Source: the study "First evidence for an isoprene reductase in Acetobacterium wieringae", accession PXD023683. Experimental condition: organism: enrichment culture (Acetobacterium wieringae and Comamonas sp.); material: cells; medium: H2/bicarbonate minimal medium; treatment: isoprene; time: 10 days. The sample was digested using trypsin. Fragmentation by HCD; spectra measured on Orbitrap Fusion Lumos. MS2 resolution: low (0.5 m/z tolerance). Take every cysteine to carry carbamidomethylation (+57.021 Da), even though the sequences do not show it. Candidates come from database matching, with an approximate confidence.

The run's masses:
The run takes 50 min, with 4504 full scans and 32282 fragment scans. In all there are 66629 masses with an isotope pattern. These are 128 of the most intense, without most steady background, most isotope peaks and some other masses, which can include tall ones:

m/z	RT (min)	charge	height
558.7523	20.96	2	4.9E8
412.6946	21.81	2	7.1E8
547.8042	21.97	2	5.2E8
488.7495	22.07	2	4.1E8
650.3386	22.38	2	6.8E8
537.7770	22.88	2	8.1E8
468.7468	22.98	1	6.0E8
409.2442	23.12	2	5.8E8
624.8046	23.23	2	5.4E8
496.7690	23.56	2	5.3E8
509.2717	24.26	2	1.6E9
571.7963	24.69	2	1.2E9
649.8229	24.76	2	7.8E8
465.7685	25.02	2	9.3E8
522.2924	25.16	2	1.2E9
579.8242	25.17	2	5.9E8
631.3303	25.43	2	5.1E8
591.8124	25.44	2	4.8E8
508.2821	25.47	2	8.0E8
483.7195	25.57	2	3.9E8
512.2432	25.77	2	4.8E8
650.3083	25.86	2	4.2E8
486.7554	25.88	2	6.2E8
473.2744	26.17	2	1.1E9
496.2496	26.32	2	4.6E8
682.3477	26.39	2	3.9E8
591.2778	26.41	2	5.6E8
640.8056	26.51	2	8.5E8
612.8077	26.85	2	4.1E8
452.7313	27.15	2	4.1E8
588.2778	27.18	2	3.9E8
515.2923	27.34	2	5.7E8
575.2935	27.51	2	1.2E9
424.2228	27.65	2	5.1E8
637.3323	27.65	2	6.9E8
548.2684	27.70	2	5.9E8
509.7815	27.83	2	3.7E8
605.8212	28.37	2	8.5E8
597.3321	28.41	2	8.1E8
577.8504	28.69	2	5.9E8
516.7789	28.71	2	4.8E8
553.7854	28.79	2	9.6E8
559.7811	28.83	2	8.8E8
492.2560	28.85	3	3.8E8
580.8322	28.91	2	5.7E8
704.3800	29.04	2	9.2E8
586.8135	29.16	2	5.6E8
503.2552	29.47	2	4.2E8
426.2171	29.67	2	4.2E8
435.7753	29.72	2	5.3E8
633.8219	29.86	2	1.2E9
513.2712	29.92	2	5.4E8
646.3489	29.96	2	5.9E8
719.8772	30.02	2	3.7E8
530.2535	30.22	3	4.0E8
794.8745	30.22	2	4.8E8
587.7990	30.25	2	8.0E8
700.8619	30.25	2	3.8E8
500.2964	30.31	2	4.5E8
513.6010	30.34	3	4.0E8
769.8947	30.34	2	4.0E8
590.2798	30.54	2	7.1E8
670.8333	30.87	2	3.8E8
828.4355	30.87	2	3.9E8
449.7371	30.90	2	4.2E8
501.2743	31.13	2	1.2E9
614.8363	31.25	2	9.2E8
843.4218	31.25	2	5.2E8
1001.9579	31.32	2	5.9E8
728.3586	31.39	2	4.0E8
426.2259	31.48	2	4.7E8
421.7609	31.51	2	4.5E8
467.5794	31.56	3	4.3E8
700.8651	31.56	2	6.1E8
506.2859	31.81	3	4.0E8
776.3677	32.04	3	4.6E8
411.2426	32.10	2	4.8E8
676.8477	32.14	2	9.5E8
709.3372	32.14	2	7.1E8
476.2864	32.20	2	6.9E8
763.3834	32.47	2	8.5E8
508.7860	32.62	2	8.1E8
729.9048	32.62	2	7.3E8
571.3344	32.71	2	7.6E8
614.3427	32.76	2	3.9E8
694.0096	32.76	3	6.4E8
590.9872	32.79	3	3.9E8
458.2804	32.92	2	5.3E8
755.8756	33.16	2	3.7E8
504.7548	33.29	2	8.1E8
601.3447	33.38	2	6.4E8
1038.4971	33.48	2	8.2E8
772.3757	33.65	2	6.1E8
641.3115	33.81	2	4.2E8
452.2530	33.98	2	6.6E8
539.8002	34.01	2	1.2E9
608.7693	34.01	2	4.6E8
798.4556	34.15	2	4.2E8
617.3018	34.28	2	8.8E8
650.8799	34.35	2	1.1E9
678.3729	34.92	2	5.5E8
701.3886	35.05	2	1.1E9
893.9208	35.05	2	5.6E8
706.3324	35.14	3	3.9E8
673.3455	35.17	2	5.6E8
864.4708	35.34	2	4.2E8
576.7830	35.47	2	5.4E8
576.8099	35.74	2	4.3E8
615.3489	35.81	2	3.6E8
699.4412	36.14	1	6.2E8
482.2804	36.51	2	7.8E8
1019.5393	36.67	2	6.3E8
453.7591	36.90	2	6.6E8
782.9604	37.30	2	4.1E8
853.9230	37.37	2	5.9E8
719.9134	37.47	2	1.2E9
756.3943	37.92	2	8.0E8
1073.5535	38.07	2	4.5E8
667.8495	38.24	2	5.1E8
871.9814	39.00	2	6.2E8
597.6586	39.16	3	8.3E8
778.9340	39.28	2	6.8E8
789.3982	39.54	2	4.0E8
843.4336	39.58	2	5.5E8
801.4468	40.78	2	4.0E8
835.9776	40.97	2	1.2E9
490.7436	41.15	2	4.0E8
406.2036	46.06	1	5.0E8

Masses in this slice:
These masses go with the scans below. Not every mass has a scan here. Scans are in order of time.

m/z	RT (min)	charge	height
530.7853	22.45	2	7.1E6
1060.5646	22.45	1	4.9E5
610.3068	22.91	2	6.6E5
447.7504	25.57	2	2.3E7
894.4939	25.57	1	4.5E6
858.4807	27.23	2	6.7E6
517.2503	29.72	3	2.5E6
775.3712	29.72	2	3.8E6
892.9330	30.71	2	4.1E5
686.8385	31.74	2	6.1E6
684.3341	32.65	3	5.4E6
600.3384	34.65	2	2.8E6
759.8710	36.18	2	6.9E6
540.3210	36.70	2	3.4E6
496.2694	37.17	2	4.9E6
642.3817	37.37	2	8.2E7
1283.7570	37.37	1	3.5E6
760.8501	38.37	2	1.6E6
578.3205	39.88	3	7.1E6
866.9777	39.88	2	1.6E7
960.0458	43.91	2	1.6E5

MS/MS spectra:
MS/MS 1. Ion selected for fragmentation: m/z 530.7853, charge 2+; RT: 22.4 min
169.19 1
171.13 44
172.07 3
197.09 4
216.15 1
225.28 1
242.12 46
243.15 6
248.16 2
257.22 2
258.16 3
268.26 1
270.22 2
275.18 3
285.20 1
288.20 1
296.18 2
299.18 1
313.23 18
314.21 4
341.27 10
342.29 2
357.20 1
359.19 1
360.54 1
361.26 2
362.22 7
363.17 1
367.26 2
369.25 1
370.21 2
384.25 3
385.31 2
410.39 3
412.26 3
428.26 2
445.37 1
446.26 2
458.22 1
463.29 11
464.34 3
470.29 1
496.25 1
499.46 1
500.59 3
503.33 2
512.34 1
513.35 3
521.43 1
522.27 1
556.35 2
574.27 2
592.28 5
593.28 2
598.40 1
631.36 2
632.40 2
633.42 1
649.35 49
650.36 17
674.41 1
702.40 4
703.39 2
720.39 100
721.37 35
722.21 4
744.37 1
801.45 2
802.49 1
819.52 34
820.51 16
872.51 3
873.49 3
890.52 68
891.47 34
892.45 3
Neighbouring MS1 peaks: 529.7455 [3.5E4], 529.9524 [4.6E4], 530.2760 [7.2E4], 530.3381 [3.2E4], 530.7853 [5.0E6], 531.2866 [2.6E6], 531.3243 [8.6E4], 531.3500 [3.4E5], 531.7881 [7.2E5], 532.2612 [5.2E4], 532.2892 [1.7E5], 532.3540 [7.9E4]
Match: AVAVAGETSQK
Confidence: 99%
Ion assignments: 720.39 is y7, 890.52 is y9, 649.35 is y6, 242.12 is b3, 171.13 is b2, 721.37 is y7 13C, 819.52 is y8, 891.47 is y9 13C, 313.23 is a4, 650.36 is y6 13C, 820.51 is y8 13C, 463.29 is y4, 341.27 is b4, 362.22 is y3, 592.28 is y5, 702.40 is y7-18, 275.18 is y2, 410.39 is y8^2, 384.25 is a5, 412.26 is b5, 258.16 is y2-17, 873.49 is y9-17, 872.51 is y9-18, 464.34 is y4 13C, 446.26 is y4-17, 574.27 is y5-18, 593.28 is y5 13C, 363.17 is y3 13C

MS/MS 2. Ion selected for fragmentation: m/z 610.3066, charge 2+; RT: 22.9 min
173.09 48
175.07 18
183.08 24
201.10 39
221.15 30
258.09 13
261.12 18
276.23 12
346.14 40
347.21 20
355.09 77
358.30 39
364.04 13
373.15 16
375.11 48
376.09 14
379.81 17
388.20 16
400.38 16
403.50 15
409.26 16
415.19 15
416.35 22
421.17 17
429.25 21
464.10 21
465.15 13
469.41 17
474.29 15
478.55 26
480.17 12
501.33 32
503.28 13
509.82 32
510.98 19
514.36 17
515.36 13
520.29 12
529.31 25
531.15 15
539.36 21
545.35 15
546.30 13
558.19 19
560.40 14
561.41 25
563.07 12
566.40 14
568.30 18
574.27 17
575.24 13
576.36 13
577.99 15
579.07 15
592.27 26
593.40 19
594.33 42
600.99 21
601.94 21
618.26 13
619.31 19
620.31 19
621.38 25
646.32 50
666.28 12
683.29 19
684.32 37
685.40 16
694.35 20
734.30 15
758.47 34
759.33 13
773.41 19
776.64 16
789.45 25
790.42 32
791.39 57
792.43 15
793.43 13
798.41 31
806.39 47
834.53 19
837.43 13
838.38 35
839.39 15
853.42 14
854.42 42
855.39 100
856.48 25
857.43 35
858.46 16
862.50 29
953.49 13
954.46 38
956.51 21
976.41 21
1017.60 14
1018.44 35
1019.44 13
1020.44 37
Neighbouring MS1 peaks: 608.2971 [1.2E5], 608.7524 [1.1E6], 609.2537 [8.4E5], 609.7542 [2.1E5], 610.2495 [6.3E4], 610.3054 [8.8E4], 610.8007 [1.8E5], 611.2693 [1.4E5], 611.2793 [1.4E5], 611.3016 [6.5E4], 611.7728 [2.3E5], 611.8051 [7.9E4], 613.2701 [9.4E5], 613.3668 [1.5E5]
Match: RQEDVYAPGGK
Confidence: 90%
Ion assignments: 791.39 is b6, 806.39 is y8, 346.14 is y7^2, 358.30 is y4, 862.50 is b7, 592.27 is y6, 529.31 is b4, 429.25 is y5, 773.41 is b6-18, 261.12 is y3, 792.43 is b6 13C

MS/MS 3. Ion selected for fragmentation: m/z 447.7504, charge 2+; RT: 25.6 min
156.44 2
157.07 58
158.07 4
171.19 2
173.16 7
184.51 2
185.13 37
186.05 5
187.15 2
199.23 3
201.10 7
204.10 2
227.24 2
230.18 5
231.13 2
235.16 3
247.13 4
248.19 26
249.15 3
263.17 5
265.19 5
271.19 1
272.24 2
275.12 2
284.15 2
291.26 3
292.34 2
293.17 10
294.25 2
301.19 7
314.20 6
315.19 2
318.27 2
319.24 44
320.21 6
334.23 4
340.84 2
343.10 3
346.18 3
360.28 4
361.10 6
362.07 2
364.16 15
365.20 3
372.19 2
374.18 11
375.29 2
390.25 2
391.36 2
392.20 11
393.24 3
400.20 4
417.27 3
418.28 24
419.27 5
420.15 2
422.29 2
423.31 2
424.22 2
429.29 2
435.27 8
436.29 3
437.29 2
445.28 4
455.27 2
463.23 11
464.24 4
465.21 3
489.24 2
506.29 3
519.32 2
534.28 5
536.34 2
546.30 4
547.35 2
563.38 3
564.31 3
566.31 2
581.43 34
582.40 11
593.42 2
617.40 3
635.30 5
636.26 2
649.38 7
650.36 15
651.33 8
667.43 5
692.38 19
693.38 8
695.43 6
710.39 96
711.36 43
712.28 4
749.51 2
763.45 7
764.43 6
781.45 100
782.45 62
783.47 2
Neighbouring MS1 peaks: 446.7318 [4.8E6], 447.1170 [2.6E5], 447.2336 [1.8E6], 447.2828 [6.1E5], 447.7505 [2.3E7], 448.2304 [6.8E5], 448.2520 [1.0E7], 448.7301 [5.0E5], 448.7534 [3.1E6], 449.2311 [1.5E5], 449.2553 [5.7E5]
Match: LAEYVATK
Confidence: 99%
Ion assignments: 781.45 is y7, 710.39 is y6, 782.45 is y7 13C, 157.07 is a2, 319.24 is y3, 711.36 is y6 13C, 185.13 is b2, 581.43 is y5, 248.19 is y2, 418.28 is y4, 692.38 is y6-18, 582.40 is y5 13C, 763.45 is y7-18, 301.19 is y3-18, 314.20 is b3, 230.18 is y2-18, 419.27 is y4 13C, 564.31 is y5-17, 563.38 is y5-18

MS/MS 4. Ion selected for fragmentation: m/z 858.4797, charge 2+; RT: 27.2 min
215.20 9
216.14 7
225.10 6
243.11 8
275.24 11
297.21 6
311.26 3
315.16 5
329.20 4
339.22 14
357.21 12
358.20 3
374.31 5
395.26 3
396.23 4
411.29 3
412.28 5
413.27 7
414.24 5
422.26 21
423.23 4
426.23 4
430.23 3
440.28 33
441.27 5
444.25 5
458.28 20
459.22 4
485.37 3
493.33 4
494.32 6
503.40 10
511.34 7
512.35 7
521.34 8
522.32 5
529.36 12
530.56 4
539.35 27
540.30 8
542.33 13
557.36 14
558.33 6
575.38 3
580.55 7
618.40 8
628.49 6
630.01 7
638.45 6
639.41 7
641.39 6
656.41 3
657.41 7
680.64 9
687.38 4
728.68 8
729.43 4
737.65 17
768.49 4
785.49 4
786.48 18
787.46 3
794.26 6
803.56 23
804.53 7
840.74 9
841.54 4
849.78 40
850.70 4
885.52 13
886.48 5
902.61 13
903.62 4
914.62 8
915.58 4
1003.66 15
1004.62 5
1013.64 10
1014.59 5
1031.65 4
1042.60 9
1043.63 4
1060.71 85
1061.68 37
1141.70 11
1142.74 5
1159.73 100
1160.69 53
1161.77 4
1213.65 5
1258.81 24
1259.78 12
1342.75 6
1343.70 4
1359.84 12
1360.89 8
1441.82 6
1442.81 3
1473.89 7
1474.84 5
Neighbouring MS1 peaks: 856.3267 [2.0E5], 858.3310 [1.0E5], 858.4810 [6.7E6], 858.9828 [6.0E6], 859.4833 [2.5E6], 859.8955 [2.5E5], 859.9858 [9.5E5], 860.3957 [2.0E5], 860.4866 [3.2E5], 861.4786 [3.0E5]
Match: ELNTVVGTVGKDEVKK
Confidence: 99%
Ion assignments: 1159.73 is y11, 1060.71 is y10, 1160.69 is y11 13C, 849.78 is precursor-18^2, 1061.68 is y10 13C, 440.28 is b4-18, 539.35 is b5-18, 1258.81 is y12, 803.56 is y7, 458.28 is b4, 786.48 is y7-17 or a8, 737.65 is y14^2, 1003.66 is y9, 557.36 is b5, 339.22 is b3-18, 902.61 is y8, 885.52 is y8-17 or a9, 1259.78 is y12 13C, 1359.84 is y13, 357.21 is b3, 529.36 is a5, 1141.70 is y11-18, 275.24 is y2, 503.40 is y4, 680.64 is y13^2, 215.20 is a2, 1042.60 is y10-18, 618.40 is y5, 1360.89 is y13 13C, 243.11 is b2, 1473.89 is y14, 580.55 is y11^2, 804.53 is y7 13C, 630.01 is y12^2, 639.41 is b6-17, 1441.82 is b14, 638.45 is b6-18, 225.10 is b2-18, 558.33 is b5 13C, 1342.75 is b13, 628.49 is a6, 1213.65 is b12, 374.31 is y3, 1004.62 is y9 13C, 1474.84 is y14 13C, 459.22 is b4 13C, 329.20 is a3, 903.62 is y8 13C, 1343.70 is b13 13C, 1442.81 is b14 13C, 485.37 is y4-18, 656.41 is b6, 430.23 is a4, 358.20 is b3 13C

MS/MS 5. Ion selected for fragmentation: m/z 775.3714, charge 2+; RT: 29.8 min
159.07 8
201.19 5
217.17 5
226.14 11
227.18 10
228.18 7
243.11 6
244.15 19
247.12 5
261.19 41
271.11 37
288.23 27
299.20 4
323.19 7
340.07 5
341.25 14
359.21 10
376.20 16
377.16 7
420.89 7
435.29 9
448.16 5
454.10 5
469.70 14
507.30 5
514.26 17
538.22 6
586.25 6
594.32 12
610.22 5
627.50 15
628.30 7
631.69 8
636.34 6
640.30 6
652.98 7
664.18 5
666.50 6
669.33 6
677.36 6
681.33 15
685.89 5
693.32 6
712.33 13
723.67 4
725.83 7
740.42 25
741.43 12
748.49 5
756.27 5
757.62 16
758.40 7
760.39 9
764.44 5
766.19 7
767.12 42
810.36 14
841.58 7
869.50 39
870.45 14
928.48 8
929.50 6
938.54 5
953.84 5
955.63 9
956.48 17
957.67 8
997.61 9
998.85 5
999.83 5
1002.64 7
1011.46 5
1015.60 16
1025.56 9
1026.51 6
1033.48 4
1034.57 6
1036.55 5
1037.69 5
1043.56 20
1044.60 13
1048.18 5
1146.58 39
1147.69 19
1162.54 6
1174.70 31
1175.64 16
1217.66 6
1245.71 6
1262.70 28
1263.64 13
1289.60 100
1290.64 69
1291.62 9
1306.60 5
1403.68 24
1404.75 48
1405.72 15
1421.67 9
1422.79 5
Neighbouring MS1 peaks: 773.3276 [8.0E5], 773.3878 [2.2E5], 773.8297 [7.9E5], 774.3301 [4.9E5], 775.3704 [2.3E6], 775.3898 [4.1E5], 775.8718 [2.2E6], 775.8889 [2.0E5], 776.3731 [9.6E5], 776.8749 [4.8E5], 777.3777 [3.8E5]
Match: MRPELLESSMDNK
Confidence: 99%
Ion assignments: 1289.60 is b11, 1290.64 is b11 13C, 261.19 is y2, 869.50 is b7, 1146.58 is a10, 271.11 is b2-17, 1174.70 is b10, 1262.70 is y11, 288.23 is b2, 740.42 is b6, 1403.68 is b12, 1043.56 is b9, 244.15 is y2-17, 514.26 is b4, 956.48 is b8, 1175.64 is b10 13C, 1015.60 is a9, 376.20 is y3, 681.33 is y6, 627.50 is b5, 870.45 is b7 13C, 341.25 is y6^2, 810.36 is y7, 1044.60 is b9 13C, 1263.64 is y11 13C, 594.32 is y5, 741.43 is b6 13C, 359.21 is y3-17, 1025.56 is b9-18, 435.29 is b7^2, 957.67 is b8 13C, 243.11 is y2-18, 1036.55 is y9, 507.30 is y4, 938.54 is b8-18

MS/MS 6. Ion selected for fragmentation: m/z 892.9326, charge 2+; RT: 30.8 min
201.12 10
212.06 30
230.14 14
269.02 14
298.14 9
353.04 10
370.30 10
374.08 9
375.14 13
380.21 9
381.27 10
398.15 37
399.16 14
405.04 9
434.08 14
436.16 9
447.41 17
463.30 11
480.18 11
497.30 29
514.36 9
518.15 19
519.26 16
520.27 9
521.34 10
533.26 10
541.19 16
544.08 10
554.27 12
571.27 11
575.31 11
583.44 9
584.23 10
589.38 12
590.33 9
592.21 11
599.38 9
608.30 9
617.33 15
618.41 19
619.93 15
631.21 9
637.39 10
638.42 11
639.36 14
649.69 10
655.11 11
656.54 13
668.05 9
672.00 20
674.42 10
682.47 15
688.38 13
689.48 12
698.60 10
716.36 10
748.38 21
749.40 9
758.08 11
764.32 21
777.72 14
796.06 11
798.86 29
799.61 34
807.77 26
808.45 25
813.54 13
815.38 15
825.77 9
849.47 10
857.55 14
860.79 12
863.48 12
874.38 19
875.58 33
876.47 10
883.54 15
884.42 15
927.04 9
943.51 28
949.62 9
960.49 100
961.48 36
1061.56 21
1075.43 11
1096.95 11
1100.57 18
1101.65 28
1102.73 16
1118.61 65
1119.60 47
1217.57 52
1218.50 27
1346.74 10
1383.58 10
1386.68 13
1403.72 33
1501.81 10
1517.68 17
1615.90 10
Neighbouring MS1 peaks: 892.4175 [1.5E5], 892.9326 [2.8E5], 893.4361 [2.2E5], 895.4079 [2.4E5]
Match: GLPNGEVGTPDNTRFPN
Confidence: 99%
Ion assignments: 960.49 is y8, 1118.61 is y10, 1217.57 is y11, 1119.60 is y10 13C, 961.48 is y8 13C, 1403.72 is y13, 212.06 is y2-18, 943.51 is y8-17, 1218.50 is y11 13C, 808.45 is b9-17, 748.38 is y6, 1061.56 is y9, 1100.57 is y10-18, 1517.68 is y14, 617.33 is y5-17, 639.36 is a7, 230.14 is y2, 1386.68 is y13-17, 863.48 is y7, 533.26 is y4, 1346.74 is y12, 749.40 is y6 13C

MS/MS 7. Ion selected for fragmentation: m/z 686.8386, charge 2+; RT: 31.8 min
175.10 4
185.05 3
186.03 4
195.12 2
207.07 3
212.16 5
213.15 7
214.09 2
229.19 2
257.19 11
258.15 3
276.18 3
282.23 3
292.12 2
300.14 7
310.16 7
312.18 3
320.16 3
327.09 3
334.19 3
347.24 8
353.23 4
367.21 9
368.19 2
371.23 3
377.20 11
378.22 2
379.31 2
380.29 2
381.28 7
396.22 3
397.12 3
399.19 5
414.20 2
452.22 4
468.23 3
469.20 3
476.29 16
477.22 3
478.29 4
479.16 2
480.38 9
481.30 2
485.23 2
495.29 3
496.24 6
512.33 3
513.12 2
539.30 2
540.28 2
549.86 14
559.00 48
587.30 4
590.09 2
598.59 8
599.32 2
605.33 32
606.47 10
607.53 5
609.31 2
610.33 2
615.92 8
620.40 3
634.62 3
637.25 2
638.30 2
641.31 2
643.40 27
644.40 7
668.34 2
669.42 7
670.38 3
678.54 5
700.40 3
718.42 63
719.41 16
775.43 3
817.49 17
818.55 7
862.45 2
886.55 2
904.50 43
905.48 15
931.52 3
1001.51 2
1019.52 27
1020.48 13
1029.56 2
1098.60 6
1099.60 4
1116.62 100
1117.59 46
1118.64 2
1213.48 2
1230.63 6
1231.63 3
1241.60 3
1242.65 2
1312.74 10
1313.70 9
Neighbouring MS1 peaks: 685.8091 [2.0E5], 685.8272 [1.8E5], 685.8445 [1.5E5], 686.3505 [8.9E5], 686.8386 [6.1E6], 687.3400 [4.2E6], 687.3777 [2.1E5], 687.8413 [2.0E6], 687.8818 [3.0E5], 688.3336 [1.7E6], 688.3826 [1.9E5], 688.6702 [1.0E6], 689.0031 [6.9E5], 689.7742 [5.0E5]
Match: AANPDSVLEEATR
Confidence: 99%
Ion assignments: 1116.62 is y10, 718.42 is y6, 559.00 is y10^2, 1117.59 is y10 13C, 904.50 is y8, 605.33 is y5, 1019.52 is y9, 817.49 is y7, 476.29 is y4, 719.41 is y6 13C, 905.48 is y8 13C, 549.86 is y10-18^2, 1020.48 is y9 13C, 257.19 is b3, 606.47 is y5 13C, 615.92 is y11^2, 347.24 is y3, 818.55 is y7 13C, 1098.60 is y10-18, 1230.63 is y11, 452.22 is b5-17, 175.10 is y1, 587.30 is y5-18, 1231.63 is y11 13C, 276.18 is y2, 700.40 is y6-18, 477.22 is y4 13C, 886.55 is y8-18, 638.30 is b7-17, 539.30 is b6-17, 1001.51 is y9-18, 637.25 is b7-18, 229.19 is a3

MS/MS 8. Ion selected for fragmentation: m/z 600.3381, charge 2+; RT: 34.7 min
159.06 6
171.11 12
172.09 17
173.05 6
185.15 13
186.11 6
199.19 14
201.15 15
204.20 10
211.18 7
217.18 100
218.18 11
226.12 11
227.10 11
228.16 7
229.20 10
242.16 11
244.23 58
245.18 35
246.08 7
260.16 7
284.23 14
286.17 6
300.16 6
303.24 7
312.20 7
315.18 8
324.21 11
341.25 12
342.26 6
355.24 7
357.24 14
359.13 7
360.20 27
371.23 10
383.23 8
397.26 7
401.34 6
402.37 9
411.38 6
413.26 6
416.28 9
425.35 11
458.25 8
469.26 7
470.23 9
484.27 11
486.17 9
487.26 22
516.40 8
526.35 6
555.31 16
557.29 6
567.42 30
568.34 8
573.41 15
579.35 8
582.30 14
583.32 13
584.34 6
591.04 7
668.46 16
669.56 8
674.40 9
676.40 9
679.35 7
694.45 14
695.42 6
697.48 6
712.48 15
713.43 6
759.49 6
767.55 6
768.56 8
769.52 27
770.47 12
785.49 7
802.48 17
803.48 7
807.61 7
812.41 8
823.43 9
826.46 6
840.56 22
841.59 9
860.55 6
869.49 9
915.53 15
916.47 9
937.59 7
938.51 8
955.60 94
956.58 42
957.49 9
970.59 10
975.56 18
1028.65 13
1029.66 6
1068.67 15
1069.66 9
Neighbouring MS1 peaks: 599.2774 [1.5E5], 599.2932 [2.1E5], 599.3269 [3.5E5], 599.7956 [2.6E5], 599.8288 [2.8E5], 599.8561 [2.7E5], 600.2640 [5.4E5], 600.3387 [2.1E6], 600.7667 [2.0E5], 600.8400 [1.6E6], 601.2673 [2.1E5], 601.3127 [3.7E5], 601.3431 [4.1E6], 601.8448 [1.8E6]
Match: MLDATTPLLPK
Confidence: 99%
Ion assignments: 217.18 is a2, 955.60 is y9, 244.23 is y2, 567.42 is y5, 360.20 is b3, 769.52 is y7, 840.56 is y8, 668.46 is y6, 1068.67 is y10, 357.24 is y3, 284.23 is y5^2, 770.47 is y7 13C, 1069.66 is y10 13C, 841.59 is y8 13C, 470.23 is y4, 938.51 is b9-18 or y9-17, 568.34 is y5 13C, 669.56 is y6 13C, 937.59 is y9-18, 413.26 is b4-18

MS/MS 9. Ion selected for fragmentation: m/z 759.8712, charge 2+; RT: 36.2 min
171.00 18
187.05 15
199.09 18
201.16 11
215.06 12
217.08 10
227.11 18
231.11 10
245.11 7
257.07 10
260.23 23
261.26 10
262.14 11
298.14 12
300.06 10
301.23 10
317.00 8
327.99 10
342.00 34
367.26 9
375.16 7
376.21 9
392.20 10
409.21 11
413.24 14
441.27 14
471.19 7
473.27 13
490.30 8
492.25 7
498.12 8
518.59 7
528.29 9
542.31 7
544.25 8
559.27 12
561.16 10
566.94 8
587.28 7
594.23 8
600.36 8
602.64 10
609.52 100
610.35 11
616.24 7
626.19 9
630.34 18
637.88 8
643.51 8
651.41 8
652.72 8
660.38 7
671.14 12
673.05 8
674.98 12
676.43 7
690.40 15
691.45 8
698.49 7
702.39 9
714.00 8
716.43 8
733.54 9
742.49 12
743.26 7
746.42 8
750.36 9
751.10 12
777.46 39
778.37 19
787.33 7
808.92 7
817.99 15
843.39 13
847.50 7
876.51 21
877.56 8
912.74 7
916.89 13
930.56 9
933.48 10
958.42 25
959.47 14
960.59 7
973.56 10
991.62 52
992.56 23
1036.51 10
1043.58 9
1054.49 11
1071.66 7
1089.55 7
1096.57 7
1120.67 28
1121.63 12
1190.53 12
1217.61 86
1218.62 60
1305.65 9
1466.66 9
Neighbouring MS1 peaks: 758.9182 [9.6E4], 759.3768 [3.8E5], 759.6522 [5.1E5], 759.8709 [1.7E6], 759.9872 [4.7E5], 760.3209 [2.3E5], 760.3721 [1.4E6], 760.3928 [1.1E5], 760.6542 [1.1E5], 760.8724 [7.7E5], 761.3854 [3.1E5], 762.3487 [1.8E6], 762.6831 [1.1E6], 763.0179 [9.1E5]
Match: GLMPEDVSSLDDLK
Confidence: 99%
Ion assignments: 609.52 is y11^2, 1217.61 is y11, 1218.62 is y11 13C, 991.62 is y9, 777.46 is y7, 1120.67 is y10, 992.56 is y9 13C, 260.23 is y2, 876.51 is y8, 778.37 is y7 13C, 690.40 is y6, 473.27 is y4-17, 742.49 is b7, 751.10 is precursor-18^2, 674.98 is y12^2, 1121.63 is y10 13C, 973.56 is y9-18, 528.29 is b5, 490.30 is y4, 600.36 is y11-18^2, 877.56 is y8 13C, 691.45 is y6 13C, 375.16 is y3

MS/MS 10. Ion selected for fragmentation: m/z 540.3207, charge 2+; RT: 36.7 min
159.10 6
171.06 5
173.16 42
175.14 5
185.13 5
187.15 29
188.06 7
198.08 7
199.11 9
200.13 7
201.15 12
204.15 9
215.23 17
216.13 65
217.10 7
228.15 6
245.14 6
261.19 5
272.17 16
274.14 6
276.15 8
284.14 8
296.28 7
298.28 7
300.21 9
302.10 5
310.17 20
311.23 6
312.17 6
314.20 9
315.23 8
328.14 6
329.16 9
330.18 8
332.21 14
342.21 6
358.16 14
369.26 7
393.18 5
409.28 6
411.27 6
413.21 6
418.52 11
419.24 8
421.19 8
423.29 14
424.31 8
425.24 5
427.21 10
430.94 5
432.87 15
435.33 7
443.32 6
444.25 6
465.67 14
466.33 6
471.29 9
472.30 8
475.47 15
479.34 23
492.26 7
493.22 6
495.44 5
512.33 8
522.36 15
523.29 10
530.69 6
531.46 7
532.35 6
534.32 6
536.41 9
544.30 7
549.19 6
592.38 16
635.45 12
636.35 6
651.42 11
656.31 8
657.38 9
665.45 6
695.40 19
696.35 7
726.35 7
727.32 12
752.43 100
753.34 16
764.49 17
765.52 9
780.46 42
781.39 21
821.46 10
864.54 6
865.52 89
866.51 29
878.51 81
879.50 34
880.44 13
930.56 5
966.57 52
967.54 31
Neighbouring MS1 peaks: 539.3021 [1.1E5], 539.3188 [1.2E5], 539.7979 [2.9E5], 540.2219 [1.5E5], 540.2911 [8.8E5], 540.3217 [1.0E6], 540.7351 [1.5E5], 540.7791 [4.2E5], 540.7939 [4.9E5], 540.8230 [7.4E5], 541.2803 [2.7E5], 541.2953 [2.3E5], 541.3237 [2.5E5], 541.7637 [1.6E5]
Match: ITTLDLLYK
Confidence: 99%
Ion assignments: 752.43 is b7-18, 865.52 is y7, 966.57 is y8, 967.54 is y8 13C, 866.51 is y7 13C, 187.15 is a2, 310.17 is y2, 215.23 is b2, 764.49 is y6, 753.34 is b7-18 13C, 423.29 is y3, 651.42 is y5, 765.52 is y6 13C, 536.41 is y4, 657.38 is b6, 544.30 is b5, 298.28 is b3-18, 411.27 is b4-18

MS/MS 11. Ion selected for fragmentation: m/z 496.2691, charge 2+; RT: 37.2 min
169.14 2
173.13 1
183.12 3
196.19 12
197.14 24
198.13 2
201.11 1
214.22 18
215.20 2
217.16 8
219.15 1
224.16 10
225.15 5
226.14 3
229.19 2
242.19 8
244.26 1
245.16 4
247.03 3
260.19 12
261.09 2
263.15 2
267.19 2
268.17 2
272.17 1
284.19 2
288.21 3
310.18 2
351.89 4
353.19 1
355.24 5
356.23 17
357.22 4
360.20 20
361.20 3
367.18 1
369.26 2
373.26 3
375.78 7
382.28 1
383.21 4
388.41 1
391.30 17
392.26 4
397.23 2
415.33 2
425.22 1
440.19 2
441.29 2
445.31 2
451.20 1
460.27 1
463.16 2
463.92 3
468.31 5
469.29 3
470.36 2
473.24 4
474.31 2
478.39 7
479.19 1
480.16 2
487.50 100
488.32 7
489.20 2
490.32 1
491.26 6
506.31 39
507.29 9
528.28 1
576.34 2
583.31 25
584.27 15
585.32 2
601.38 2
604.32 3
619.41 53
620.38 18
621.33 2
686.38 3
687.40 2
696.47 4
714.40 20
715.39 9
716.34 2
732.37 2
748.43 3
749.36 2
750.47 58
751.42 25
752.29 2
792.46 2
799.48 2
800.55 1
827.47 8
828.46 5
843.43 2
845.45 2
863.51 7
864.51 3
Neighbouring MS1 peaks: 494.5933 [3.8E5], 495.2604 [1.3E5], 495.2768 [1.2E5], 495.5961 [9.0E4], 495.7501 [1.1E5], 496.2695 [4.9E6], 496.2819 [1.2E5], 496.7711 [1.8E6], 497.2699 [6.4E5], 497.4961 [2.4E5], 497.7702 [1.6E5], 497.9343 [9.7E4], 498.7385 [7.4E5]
Match: QLMLDMLK
Confidence: 99%
Ion assignments: 487.50 is precursor-18^2, 750.47 is y6, 619.41 is y5, 506.31 is y4, 751.42 is y6 13C, 583.31 is b5-18, 714.40 is b6-18, 214.22 is a2, 620.38 is y5 13C, 391.30 is y3, 356.23 is b3-17, 260.19 is y2, 224.16 is b2-18, 507.29 is y4 13C, 242.19 is b2, 827.47 is b7-18, 863.51 is y7, 355.24 is b3-18, 468.31 is b4-18, 392.26 is y3 13C, 357.22 is b3-17 13C, 864.51 is y7 13C, 732.37 is b6

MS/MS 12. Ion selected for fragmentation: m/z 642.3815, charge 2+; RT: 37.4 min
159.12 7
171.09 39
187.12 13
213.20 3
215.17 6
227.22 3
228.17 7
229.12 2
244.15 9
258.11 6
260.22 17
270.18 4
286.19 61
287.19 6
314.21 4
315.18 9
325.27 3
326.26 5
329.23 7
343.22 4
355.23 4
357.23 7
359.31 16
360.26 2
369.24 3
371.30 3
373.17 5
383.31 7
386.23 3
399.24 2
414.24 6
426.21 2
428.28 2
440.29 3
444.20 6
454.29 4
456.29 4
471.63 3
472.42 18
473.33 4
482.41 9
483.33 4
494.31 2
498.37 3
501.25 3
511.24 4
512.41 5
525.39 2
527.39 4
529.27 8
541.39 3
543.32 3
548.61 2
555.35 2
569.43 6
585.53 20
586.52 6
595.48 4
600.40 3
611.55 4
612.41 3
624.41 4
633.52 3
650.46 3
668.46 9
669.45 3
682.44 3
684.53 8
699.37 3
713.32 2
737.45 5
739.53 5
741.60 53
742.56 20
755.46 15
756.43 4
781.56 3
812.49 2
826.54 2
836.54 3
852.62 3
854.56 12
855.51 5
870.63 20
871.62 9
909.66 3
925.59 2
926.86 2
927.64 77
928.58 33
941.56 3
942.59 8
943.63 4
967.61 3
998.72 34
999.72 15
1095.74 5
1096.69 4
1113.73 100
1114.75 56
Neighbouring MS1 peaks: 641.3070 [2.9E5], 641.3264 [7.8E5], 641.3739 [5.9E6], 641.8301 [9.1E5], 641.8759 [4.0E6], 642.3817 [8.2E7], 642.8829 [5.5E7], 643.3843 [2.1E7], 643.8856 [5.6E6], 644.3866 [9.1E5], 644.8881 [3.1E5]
Match: AVDAGEGVLLVIK
Confidence: 99%
Ion assignments: 1113.73 is y11, 927.64 is y9, 286.19 is b3, 1114.75 is y11 13C, 741.60 is y7, 171.09 is b2, 998.72 is y10, 928.58 is y9 13C, 585.53 is y5, 870.63 is y8, 742.56 is y7 13C, 472.42 is y4, 260.22 is y2, 359.31 is y3, 999.72 is y10 13C, 871.62 is y8 13C, 684.53 is y6, 329.23 is a4, 357.23 is b4, 258.11 is a3, 586.52 is y5 13C, 414.24 is b5, 1095.74 is y11-18, 473.33 is y4 13C, 600.40 is b7, 852.62 is y8-18, 909.66 is y9-18, 543.32 is b6, 699.37 is b8, 386.23 is a5, 360.26 is y3 13C, 525.39 is b6-18, 812.49 is b9, 925.59 is b10

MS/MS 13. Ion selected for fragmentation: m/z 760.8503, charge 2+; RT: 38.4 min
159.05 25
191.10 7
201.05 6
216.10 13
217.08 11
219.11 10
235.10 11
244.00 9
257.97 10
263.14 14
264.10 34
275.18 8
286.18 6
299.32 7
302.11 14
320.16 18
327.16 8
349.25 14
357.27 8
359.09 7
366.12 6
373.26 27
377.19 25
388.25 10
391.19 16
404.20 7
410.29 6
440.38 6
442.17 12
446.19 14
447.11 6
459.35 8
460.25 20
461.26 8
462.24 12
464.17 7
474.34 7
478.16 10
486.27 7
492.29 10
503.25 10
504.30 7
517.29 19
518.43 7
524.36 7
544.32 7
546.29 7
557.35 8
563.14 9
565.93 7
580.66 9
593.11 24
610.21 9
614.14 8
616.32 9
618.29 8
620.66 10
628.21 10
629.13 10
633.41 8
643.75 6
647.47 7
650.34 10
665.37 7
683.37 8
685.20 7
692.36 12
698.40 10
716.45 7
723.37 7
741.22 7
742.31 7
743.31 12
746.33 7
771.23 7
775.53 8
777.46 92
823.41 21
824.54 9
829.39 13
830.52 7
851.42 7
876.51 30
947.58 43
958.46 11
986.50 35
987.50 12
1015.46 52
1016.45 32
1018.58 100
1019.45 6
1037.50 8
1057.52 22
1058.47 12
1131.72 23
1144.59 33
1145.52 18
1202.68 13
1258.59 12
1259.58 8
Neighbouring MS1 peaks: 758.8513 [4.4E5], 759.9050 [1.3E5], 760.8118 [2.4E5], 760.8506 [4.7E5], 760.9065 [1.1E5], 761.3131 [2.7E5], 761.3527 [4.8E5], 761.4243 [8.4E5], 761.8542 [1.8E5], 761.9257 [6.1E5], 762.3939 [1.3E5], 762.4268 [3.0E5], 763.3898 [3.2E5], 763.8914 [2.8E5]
Match: [+43.0058]-GYLSAYMVTDTEK
Confidence: 85%
Alternative assignments: other (15%)
Ion assignments: 986.50 is y8, 264.10 is b2, 1144.59 is y10, 377.19 is y3 or b3, 1057.52 is y9, 823.41 is y7, 517.29 is b5-18, 1145.52 is y10 13C, 349.25 is a3, 446.19 is b4-18, 829.39 is b7, 1058.47 is y9 13C, 987.50 is y8 13C, 692.36 is y6, 698.40 is b6, 492.29 is y4, 824.54 is y7 13C, 830.52 is b7 13C, 518.43 is b5-18 13C, 464.17 is b4, 474.34 is y4-18

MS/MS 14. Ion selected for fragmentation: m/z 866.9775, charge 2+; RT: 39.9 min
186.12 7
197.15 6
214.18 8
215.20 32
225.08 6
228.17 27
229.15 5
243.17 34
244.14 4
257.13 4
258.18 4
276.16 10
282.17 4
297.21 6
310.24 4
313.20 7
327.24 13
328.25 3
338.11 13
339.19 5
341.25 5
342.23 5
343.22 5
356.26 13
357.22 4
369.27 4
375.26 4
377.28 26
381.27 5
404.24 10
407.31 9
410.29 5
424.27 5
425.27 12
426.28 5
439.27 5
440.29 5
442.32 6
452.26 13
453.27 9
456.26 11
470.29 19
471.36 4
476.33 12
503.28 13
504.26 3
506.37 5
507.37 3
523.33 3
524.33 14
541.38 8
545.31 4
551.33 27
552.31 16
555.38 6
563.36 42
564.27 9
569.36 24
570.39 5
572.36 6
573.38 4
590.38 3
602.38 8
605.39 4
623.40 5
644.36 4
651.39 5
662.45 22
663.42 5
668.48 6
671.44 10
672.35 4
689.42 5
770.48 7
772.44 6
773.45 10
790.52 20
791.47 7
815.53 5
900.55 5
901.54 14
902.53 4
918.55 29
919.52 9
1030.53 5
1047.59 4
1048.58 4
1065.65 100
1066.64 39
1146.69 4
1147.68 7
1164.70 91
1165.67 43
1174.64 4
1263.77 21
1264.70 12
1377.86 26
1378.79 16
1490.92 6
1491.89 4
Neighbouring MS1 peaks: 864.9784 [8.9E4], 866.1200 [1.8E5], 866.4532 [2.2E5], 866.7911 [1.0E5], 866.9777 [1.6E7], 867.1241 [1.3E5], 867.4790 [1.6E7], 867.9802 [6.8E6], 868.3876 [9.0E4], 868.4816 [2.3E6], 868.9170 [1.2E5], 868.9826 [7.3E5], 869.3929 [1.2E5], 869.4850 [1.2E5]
Match: ELLNVVFQQVSVTEK
Confidence: 99%
Ion assignments: 1065.65 is y9, 1164.70 is y10, 1165.67 is y10 13C, 563.36 is y5, 1066.64 is y9 13C, 243.17 is b2, 215.20 is a2, 918.55 is y8, 551.33 is b5-18, 377.28 is y3, 1377.86 is y12, 569.36 is b5, 662.45 is y6, 1263.77 is y11, 790.52 is y7, 470.29 is b4, 1378.79 is y12 13C, 901.54 is y8-17, 524.33 is y9-18^2, 356.26 is b3, 452.26 is b4-18, 476.33 is y4, 1264.70 is y11 13C, 276.16 is y2, 773.45 is y7-17, 564.27 is y5 13C, 919.52 is y8 13C, 541.38 is a5, 1147.68 is y10-17, 791.47 is y7 13C, 668.48 is b6, 772.44 is y7-18, 1490.92 is y13, 442.32 is a4, 663.42 is y6 13C, 900.55 is y8-18, 689.42 is y12^2, 651.39 is b6-17, 570.39 is b5 13C, 815.53 is b7, 1491.89 is y13 13C, 644.36 is y6-18, 471.36 is b4 13C, 902.53 is y8-17 13C, 1048.58 is y9-17, 1047.59 is y9-18, 357.22 is b3 13C, 1146.69 is y10-18, 545.31 is y5-18

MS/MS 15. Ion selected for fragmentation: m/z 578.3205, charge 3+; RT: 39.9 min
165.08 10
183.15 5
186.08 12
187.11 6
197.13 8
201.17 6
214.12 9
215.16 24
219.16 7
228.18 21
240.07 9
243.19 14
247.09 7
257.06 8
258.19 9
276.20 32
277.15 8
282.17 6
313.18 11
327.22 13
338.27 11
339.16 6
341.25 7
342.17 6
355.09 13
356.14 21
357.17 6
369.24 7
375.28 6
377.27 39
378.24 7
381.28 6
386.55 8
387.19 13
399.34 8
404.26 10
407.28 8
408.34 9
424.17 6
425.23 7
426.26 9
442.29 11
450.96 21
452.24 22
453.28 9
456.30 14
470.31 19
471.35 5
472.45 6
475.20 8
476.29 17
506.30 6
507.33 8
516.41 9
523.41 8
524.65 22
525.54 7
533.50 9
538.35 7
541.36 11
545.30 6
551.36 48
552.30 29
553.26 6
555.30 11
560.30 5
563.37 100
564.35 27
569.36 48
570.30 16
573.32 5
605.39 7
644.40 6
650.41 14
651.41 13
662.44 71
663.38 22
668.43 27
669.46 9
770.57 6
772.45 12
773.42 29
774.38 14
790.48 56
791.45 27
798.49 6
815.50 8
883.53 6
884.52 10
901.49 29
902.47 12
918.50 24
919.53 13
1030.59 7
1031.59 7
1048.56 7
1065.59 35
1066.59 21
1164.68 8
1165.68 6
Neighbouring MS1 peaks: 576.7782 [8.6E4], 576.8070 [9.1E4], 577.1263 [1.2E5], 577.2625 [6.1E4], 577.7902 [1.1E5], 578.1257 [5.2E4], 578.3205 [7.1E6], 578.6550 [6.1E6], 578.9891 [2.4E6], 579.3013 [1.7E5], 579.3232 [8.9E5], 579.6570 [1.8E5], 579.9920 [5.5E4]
The same neutral mass as scan 14, in a different charge state and at about the same time. Recurring here: that scan's y3, y4, y5, y6, y7, y8, y9 and y10.
Match: ELLNVVFQQVSVTEK
Confidence: 99%
Ion assignments: 563.37 is y5, 662.44 is y6, 790.48 is y7, 569.36 is b5, 551.36 is b5-18, 377.27 is y3, 1065.59 is y9, 276.20 is y2, 773.42 is y7-17, 901.49 is y8-17, 791.45 is y7 13C, 564.35 is y5 13C, 668.43 is b6, 215.16 is a2, 918.50 is y8, 663.38 is y6 13C, 452.24 is b4-18, 1066.59 is y9 13C, 450.96 is y8-18^2, 470.31 is b4, 476.29 is y4, 570.30 is b5 13C, 243.19 is b2, 774.38 is y7-17 13C, 650.41 is b6-18, 919.53 is y8 13C, 772.45 is y7-18, 902.47 is y8-17 13C, 442.29 is a4, 541.36 is a5, 338.27 is b3-18, 669.46 is b6 13C, 258.19 is y2-18, 408.34 is b7^2, 533.50 is y9^2, 1164.68 is y10, 815.50 is b7, 399.34 is b7-18^2, 378.24 is y3 13C, 1048.56 is y9-17, 472.45 is b8^2, 644.40 is y6-18, 798.49 is b7-17, 282.17 is y5^2, 1165.68 is y10 13C, 545.30 is y5-18, 471.35 is b4 13C

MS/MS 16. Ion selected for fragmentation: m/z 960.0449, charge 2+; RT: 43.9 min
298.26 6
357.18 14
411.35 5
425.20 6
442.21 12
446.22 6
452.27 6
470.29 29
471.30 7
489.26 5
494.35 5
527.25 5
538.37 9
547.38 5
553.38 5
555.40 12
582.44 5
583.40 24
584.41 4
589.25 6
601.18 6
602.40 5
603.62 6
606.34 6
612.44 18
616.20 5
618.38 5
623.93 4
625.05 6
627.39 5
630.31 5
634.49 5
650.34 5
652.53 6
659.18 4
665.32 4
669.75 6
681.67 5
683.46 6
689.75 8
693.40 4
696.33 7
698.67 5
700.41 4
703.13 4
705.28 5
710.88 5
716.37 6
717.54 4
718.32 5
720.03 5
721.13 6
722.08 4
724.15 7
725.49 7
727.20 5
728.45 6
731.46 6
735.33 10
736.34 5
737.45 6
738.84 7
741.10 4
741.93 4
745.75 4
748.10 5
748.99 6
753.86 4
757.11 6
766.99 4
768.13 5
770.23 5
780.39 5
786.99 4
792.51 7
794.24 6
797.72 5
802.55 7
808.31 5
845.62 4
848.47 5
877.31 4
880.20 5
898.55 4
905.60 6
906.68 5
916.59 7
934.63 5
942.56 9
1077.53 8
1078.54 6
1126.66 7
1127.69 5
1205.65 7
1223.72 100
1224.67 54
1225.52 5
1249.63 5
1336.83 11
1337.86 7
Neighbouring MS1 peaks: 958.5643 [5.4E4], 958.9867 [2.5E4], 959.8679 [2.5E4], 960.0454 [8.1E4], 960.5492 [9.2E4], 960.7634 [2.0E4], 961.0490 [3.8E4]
Match: IIGDALLPPLNALEGIGDK
Confidence: 99%
Ion assignments: 1223.72 is y12, 1224.67 is y12 13C, 470.29 is b5, 583.40 is b6, 612.44 is y12^2, 555.40 is a6, 442.21 is a5, 1336.83 is y13, 802.55 is y8, 916.59 is y9, 1126.66 is y11, 1205.65 is y12-18, 1337.86 is y13 13C, 731.46 is y7, 452.27 is b5-18, 618.38 is y6, 489.26 is y5, 1127.69 is y11 13C, 898.55 is y9-18, 584.41 is b6 13C

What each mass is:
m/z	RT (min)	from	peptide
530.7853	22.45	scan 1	AVAVAGETSQK
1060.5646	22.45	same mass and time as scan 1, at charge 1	AVAVAGETSQK
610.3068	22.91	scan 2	RQEDVYAPGGK
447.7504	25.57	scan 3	LAEYVATK
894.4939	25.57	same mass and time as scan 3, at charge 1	LAEYVATK
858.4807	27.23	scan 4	ELNTVVGTVGKDEVKK
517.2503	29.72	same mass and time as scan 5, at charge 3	MRPELLESSMDNK
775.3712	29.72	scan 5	MRPELLESSMDNK
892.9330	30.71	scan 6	GLPNGEVGTPDNTRFPN
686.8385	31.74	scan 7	AANPDSVLEEATR
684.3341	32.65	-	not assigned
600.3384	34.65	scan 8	MLDATTPLLPK
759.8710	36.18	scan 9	GLMPEDVSSLDDLK
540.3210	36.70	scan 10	ITTLDLLYK
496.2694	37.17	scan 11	QLMLDMLK
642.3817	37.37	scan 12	AVDAGEGVLLVIK
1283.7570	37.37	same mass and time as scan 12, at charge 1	AVDAGEGVLLVIK
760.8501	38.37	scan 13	[+43.0058]-GYLSAYMVTDTEK
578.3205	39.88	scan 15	ELLNVVFQQVSVTEK
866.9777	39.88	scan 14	ELLNVVFQQVSVTEK
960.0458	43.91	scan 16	IIGDALLPPLNALEGIGDK